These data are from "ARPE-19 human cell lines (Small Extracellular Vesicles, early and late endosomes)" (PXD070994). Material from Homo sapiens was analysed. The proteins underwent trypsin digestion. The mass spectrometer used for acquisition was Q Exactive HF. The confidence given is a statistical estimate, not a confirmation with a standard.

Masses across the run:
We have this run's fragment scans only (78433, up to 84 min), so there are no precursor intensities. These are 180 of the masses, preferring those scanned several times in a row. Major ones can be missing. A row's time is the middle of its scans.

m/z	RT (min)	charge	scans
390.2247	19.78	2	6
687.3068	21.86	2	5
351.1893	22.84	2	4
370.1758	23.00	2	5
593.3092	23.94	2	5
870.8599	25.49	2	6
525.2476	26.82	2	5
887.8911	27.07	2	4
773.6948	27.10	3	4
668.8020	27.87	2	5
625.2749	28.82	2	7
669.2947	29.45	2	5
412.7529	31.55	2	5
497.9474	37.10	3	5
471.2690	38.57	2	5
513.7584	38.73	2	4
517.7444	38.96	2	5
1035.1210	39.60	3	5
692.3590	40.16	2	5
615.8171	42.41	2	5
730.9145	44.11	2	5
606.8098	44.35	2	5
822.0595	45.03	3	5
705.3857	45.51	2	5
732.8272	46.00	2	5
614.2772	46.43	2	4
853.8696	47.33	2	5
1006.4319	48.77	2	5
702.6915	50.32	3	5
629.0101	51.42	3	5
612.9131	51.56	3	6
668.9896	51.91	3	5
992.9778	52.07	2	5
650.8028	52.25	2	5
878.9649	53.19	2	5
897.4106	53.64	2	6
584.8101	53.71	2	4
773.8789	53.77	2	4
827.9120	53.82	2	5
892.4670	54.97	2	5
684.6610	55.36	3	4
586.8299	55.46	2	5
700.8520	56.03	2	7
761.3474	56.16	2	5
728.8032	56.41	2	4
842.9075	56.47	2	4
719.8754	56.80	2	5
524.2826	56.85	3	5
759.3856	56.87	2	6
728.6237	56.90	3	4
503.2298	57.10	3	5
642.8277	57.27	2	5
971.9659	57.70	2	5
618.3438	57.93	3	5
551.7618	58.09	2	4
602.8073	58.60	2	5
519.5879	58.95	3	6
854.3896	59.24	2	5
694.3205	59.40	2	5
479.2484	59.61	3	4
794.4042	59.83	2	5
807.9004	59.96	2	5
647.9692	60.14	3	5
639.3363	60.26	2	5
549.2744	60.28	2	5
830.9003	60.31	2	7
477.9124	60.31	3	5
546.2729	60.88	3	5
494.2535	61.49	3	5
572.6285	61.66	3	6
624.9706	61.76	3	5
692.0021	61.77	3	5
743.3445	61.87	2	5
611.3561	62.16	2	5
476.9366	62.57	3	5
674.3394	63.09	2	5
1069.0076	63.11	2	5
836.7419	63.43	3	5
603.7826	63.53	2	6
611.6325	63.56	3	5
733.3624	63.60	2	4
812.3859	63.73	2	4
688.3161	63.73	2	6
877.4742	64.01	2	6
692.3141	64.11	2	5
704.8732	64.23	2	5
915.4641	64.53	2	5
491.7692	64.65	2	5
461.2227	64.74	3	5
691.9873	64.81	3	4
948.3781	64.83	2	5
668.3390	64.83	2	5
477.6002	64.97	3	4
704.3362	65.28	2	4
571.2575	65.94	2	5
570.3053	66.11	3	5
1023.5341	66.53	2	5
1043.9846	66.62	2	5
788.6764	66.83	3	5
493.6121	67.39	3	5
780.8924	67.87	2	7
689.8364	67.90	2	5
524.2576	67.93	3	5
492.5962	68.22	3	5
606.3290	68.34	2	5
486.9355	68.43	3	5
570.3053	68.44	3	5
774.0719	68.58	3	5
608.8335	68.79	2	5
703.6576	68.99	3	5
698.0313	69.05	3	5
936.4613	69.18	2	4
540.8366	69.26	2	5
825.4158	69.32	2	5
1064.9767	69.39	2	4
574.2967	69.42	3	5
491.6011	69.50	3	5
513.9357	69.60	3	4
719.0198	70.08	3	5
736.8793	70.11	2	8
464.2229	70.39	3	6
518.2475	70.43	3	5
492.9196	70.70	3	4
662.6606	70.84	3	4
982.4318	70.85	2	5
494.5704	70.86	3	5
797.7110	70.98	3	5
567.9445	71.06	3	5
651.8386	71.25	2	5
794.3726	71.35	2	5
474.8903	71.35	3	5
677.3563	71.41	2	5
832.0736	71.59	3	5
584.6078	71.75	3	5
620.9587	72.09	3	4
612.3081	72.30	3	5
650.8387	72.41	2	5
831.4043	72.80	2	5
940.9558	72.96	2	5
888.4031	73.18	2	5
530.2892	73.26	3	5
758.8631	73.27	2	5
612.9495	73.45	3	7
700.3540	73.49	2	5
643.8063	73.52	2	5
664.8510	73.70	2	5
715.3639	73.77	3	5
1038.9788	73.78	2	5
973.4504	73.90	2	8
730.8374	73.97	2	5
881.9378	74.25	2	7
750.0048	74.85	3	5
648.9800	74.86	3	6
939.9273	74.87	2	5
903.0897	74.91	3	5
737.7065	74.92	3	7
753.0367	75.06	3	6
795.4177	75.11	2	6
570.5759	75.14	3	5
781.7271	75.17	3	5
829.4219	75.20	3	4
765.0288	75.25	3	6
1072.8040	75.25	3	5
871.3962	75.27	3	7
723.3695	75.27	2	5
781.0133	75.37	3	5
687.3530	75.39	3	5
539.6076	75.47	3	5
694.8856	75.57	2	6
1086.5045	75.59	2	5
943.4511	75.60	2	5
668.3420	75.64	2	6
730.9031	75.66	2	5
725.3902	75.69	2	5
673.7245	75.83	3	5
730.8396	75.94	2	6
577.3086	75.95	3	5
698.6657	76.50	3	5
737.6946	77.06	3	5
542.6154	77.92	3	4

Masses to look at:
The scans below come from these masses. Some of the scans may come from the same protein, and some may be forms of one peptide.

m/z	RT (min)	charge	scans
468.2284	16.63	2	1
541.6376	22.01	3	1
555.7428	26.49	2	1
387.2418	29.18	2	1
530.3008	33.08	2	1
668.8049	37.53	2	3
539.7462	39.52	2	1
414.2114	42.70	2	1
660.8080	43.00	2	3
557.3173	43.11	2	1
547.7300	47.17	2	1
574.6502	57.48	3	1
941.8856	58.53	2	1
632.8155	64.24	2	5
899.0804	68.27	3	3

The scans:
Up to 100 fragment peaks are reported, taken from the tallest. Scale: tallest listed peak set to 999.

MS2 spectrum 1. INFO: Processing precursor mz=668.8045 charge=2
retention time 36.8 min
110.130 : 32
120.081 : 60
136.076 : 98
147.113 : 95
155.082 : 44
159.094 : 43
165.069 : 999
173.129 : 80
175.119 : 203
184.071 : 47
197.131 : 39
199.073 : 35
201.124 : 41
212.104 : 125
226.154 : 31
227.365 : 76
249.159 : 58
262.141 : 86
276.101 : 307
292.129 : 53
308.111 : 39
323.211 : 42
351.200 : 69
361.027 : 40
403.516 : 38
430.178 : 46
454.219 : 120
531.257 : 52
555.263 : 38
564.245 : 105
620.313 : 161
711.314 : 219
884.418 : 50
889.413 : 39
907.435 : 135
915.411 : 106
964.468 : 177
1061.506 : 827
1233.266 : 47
Candidate peptides:
1. M[+15.9949]QPGPVFGNMDK, firm, 99%
Assignments: 147.113 is y1, 262.141 is y2, 564.245 is y5, 711.314 is y6, 907.435 is y8, 454.219 is y8^2, 1061.506 is y10, 531.257 is y10^2, 276.101 is b2, 430.178 is b4, 212.104 is b2-CH4SO, 155.082 is int PG, 197.131 is int PV, 351.200 is int PGPV, 120.081 is Imm-F

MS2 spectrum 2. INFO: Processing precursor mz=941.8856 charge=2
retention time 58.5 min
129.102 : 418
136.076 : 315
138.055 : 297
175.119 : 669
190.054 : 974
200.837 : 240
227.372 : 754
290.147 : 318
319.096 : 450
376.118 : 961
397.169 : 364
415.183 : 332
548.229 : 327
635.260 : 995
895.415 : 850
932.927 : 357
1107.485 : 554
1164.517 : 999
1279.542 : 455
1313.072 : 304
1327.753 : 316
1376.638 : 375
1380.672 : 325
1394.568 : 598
Candidate peptides:
1. [+42.0106]-M[+15.9949]EGLDDGPDFLSEEDR, firm, 99%
Assignments: 175.119 is y1, 290.147 is y2, 548.229 is y4, 635.260 is y5, 895.415 is y7, 1107.485 is y9, 1164.517 is y10, 1279.542 is y11, 1394.568 is y12, 190.054 is b1, 319.096 is b2, 376.118 is b3, 415.183 is int EGLD

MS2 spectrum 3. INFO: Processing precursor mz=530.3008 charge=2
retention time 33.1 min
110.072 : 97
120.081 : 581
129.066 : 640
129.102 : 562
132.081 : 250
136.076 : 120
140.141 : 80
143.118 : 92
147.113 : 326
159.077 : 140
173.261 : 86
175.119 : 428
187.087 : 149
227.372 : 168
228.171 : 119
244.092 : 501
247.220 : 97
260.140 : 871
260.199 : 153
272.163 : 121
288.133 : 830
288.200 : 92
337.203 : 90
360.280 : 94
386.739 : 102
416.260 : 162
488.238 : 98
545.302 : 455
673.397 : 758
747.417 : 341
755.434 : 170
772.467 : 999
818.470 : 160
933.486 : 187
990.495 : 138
Candidate peptides:
1. TWVKELQR, firm, 99%
Assignments: 175.119 is y1, 416.260 is y3, 545.302 is y4, 673.397 is y5, 337.203 is y5^2, 772.467 is y6, 386.739 is y6^2, 288.133 is b2, 755.434 is y6-NH3, 260.140 is a2, 228.171 is int VK

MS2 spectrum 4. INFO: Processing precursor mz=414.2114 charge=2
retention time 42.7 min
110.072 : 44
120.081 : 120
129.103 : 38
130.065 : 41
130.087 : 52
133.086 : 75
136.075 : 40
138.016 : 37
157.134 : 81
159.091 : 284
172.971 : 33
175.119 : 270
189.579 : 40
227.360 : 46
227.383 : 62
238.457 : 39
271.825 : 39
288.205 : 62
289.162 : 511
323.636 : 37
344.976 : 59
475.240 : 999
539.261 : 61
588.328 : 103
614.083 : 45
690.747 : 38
Candidate peptides:
1. [-17.0265]-QGALWNR, good, 95%
Assignments: 175.119 is y1, 289.162 is y2, 475.240 is y3, 588.328 is y4, 539.261 is b5, 159.091 is Imm-W

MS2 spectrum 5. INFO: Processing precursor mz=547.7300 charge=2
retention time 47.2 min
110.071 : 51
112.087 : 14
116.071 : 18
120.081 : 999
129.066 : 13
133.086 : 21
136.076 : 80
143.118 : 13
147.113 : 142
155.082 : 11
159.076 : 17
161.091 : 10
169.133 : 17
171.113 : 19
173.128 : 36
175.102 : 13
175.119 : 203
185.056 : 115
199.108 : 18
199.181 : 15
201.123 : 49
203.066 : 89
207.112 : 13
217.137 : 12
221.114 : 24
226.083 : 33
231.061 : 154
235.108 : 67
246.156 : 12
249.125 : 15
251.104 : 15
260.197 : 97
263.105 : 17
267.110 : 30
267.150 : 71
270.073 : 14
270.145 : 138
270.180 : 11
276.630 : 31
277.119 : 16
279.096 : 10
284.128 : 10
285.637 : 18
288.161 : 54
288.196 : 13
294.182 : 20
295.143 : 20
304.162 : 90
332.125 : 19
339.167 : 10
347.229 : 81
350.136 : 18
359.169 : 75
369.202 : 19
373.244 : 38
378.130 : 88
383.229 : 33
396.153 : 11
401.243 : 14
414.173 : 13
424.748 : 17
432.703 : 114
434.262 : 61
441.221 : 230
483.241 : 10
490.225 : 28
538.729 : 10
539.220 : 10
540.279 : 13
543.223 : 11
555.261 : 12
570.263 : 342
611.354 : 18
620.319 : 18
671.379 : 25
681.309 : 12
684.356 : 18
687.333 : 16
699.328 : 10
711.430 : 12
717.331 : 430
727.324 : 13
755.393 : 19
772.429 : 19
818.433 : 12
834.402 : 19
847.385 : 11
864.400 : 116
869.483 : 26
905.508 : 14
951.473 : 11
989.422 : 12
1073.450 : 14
Candidate peptides:
1. DDFFEHER, firm, 99%
Assignments: 175.119 is y1, 304.162 is y2, 441.221 is y3, 570.263 is y4, 285.637 is y4^2, 717.331 is y5, 359.169 is y5^2, 864.400 is y6, 432.703 is y6^2, 231.061 is b2, 378.130 is b3, 396.153 is b6^2, 276.630 is y4-H2O^2, 277.119 is y4-NH3^2, 699.328 is y5-H2O, 203.066 is a2, 350.136 is a3, 538.729 is precursor-H2O^2, 539.220 is precursor-NH3^2, 235.108 is int DF-CO, 263.105 is int DF, 267.110 is int EH, 267.150 is int FF-CO, 295.143 is int FF, 543.223 is int FEHE, 110.071 is Imm-H, 112.087 is Imm-R-NH3, 120.081 is Imm-F

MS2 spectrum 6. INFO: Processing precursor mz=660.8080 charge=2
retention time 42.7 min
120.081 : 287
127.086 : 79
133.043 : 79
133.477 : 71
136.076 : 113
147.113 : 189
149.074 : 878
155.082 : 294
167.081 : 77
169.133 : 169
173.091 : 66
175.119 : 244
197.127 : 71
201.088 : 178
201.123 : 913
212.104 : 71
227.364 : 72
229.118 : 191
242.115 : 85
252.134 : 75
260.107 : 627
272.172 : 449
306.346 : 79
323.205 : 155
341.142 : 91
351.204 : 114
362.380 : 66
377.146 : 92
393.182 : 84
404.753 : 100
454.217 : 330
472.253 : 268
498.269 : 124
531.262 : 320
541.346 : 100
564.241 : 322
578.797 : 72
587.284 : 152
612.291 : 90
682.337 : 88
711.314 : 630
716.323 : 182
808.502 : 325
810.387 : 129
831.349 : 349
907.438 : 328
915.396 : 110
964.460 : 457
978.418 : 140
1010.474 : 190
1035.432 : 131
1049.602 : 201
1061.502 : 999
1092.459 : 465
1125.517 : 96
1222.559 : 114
Against scan 1, the neutral mass is about 15.99 Da lighter. The peaks in common include that scan's y1, y5, y6, y8, y8^2, y10 and y10^2. Shifted by that mass: that scan's b2 to 260.107.
Candidate peptides:
1. MQPGPVFGNMDK, firm, 99%
Assignments: 147.113 is y1, 393.182 is y3, 564.241 is y5, 711.314 is y6, 810.387 is y7, 907.438 is y8, 454.217 is y8^2, 964.460 is y9, 1061.502 is y10, 531.262 is y10^2, 260.107 is b2, 252.134 is int PGP, 351.204 is int PGPV, 498.269 is int PGPVF, 120.081 is Imm-F
Likely also present: DLGGFDEDAEPR [z=2] - 175.119 is y1, 229.118 is b2, 272.172 is y2, 472.253 is y4, 587.284 is y5, 716.323 is y6, 831.349 is y7, 978.418 is y8, 1092.459 is y10

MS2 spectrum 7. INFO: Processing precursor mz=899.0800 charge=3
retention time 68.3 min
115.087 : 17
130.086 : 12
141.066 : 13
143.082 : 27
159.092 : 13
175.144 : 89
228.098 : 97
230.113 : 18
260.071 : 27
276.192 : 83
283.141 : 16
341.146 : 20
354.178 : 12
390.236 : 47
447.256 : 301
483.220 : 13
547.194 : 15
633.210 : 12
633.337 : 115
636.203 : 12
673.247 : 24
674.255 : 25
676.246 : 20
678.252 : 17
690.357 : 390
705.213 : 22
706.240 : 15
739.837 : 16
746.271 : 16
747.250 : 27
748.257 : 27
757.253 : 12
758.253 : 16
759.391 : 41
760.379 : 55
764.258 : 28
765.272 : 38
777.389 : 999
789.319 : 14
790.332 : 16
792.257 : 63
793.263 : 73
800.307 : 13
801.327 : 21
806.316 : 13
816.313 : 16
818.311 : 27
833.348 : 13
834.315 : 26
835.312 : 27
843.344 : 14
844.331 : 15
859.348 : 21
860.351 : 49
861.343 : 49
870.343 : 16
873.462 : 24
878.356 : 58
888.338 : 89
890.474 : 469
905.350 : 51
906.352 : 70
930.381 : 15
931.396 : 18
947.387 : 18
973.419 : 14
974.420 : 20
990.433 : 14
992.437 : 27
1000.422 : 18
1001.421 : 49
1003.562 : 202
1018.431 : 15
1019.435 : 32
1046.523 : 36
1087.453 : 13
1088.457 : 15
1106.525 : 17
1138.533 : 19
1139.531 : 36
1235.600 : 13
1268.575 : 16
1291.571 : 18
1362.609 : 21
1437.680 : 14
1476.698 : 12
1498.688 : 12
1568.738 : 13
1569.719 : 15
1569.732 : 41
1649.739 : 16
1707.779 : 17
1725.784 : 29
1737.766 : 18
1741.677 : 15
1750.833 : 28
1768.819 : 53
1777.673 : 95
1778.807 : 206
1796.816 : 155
Candidate peptides: unidentified

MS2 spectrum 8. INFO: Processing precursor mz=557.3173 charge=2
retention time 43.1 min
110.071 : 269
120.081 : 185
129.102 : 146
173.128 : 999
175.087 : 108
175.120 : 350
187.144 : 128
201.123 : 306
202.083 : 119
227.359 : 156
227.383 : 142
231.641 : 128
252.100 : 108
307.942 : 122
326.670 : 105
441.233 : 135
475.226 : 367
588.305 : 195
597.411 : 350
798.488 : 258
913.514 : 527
Candidate peptides:
1. SLDNSPLVIR, good, 90%
Assignments: 175.120 is y1, 597.411 is y5, 798.488 is y7, 913.514 is y8, 201.123 is b2, 173.128 is a2, 202.083 is int NS

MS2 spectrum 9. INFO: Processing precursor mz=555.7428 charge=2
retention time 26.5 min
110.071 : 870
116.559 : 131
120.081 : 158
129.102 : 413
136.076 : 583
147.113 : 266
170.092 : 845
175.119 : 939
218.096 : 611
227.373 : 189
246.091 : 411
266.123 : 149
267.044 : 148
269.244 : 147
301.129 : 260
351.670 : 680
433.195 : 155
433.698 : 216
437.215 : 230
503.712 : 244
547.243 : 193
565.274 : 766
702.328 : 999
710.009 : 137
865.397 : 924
Candidate peptides:
1. NMYHQFDR, firm, 99%
Assignments: 175.119 is y1, 437.215 is y3, 565.274 is y4, 702.328 is y5, 351.670 is y5^2, 865.397 is y6, 246.091 is b2, 218.096 is a2, 266.123 is int HQ, 301.129 is int YH, 110.071 is Imm-H, 120.081 is Imm-F, 136.076 is Imm-Y

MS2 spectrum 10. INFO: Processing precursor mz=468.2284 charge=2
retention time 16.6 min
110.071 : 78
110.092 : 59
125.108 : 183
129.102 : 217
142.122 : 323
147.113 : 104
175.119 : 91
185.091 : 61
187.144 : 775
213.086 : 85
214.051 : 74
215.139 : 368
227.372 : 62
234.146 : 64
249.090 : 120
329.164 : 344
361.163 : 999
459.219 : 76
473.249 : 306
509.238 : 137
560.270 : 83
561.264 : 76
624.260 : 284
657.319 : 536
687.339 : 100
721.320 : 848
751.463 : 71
Candidate peptides:
1. LTPDM[+15.9949]QSK, firm, 99%
Assignments: 147.113 is y1, 234.146 is y2, 509.238 is y4, 624.260 is y5, 721.320 is y6, 361.163 is y6^2, 215.139 is b2, 129.102 is y1-H2O, 560.270 is y5-CH4SO, 657.319 is y6-CH4SO, 329.164 is y6-CH4SO^2, 187.144 is a2, 459.219 is precursor-H2O^2, 185.091 is int PD-CO, 213.086 is int PD

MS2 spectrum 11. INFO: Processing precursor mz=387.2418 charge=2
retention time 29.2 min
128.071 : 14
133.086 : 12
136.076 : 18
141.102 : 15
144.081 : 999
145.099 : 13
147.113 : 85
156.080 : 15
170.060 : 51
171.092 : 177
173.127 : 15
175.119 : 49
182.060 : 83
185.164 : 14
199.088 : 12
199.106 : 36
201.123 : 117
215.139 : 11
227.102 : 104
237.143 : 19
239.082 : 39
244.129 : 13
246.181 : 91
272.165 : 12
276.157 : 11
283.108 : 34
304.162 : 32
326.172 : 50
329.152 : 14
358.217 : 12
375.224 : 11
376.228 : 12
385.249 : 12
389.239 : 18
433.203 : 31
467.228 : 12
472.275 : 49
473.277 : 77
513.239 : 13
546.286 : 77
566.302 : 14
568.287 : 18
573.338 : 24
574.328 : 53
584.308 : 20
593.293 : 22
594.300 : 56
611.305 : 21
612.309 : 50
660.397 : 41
Candidate peptides:
1. ISAILEK, fair, 80%
2. ISAIIEK, speculative, 5%
Assignments for the leading candidate: 147.113 is y1, 276.157 is y2, 389.239 is y3, 660.397 is y6, 201.123 is b2, 272.165 is b3, 385.249 is b4, 173.127 is a2

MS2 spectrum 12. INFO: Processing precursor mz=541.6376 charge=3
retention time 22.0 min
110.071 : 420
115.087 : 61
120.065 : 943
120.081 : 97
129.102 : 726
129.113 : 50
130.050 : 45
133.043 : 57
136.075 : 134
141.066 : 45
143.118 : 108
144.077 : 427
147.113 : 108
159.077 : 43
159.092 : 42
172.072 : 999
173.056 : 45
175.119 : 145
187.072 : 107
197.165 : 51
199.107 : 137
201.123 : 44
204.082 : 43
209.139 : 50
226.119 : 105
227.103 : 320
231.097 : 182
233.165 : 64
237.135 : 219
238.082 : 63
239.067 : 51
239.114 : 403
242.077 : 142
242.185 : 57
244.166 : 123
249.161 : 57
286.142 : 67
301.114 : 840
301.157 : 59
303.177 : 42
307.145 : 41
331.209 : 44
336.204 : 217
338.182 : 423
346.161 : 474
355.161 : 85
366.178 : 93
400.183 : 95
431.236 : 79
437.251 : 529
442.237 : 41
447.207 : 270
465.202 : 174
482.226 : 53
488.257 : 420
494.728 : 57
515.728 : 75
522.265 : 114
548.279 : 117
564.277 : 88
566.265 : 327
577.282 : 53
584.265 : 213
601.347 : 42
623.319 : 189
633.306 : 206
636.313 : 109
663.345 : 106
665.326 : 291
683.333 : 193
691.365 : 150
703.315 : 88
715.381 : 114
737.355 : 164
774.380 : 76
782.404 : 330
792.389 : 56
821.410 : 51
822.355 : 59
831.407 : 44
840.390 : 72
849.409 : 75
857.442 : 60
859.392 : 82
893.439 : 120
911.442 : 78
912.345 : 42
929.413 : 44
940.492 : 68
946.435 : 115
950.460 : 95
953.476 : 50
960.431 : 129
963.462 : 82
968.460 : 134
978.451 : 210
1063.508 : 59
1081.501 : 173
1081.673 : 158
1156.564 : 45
Candidate peptides:
1. KLPKSEPQNLGGAAGR, good, 90%
Assignments: 175.119 is y1, 303.177 is y3, 431.236 is y5, 488.257 is y6, 601.347 is y7, 715.381 is y8, 940.492 is y10, 1156.564 is y12, 691.365 is y14^2, 242.185 is b2, 129.113 is Imm-R

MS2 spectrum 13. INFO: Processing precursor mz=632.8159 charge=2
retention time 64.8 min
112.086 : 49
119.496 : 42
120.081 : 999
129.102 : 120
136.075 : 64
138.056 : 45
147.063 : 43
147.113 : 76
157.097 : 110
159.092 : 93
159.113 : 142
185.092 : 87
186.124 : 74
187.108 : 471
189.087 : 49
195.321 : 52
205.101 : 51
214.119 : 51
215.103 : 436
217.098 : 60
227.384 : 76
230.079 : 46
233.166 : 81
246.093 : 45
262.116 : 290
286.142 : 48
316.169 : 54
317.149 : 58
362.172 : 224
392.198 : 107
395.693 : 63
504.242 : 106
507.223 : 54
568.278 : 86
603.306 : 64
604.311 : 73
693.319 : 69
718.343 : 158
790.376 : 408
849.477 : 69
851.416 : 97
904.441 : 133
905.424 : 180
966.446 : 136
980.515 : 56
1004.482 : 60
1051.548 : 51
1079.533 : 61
Candidate peptides:
1. DVFLPSVDNMK, firm, 99%
Assignments: 147.113 is y1, 392.198 is y3, 507.223 is y4, 693.319 is y6, 790.376 is y7, 395.693 is y7^2, 215.103 is b2, 362.172 is b3, 129.102 is y1-H2O, 187.108 is a2, 157.097 is int PS-CO, 185.092 is int PS, 230.079 is int DN, 120.081 is Imm-F

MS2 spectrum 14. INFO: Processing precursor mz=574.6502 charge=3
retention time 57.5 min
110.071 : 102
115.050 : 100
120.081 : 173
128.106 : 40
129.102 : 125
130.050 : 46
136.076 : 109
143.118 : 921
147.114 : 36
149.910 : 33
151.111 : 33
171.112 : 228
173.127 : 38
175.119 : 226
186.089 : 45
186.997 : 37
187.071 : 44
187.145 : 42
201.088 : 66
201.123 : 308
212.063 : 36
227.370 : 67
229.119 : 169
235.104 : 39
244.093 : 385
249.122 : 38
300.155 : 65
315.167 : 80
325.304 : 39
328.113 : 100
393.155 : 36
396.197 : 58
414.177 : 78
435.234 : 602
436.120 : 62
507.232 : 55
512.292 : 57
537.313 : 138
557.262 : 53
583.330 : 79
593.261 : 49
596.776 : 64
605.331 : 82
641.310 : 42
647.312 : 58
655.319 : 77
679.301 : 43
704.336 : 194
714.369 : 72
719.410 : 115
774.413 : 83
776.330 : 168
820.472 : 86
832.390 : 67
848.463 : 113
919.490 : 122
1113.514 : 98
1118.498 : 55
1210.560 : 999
Candidate peptides: not identified
Several fragments fit a peptide of similar m/z: GLGGEVPGSHQGPDPYR [z=3] - 171.112 is b2, 175.119 is y1, 435.234 is y3, 647.312 is y5, 704.336 is y6, 832.390 is y7, 1113.514 is y10, 1210.560 is y11

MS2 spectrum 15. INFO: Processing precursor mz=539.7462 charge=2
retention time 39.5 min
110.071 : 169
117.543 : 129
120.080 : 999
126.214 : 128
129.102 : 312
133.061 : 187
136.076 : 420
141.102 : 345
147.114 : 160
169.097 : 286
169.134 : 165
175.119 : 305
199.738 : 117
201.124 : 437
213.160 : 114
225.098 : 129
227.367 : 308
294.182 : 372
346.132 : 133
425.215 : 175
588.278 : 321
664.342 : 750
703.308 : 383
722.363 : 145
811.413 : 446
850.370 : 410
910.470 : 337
Candidate peptides:
1. EVFDYSYR, firm, 99%
Assignments: 175.119 is y1, 425.215 is y3, 588.278 is y4, 703.308 is y5, 850.370 is y6, 201.124 is a2, 120.080 is Imm-F, 136.076 is Imm-Y

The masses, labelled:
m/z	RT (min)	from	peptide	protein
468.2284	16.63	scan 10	LTPDM[+15.9949]QSK	LMAN2L
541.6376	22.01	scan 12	KLPKSEPQNLGGAAGR	RAB5B
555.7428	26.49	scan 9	NMYHQFDR	MTMR6
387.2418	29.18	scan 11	ISAILEK (I or L uncertain)	FAT3 (or a close relative)
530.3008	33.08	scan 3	TWVKELQR	RAB5B
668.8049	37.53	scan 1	M[+15.9949]QPGPVFGNMDK	LMAN2L
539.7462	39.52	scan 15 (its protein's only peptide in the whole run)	EVFDYSYR	SNX25 (rests on one peptide)
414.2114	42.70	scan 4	[-17.0265]-QGALWNR	LMAN2L
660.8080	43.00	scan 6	MQPGPVFGNMDK	LMAN2L
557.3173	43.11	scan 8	SLDNSPLVIR	FAT3
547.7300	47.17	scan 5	DDFFEHER	SNX6 (or a close relative)
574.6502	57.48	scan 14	unlabelled	-
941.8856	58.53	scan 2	[+42.0106]-M[+15.9949]EGLDDGPDFLSEEDR	SNX6
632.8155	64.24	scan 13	DVFLPSVDNMK	LMAN2L
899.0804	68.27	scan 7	unlabelled	-

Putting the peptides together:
- Scans 1, 4, 6, 10 and 13: 4 peptides of VIP36-like protein (LMAN2L, Q9H0V9). These scans cover residues 87-101, 139-150 and 288-298 of its 348 residues.
- Scans 2 and 5: 2 peptides of Sorting nexin-6 (SNX6, Q9UNH7). These scans cover residues 2-17 and 207-214 of its 406 residues. 1 of the peptides could also come from a close relative.
- Scans 3 and 12: 2 peptides of Ras-related protein Rab-5B (RAB5B, P61020). These scans cover residues 113-120 and 180-195 of its 215 residues.
- Scans 8 and 11: 2 peptides of Protocadherin Fat 3 (FAT3, Q8TDW7). These scans cover residues 1790-1799 and 3735-3741 of its 4557 residues. 1 of the peptides could also come from a close relative.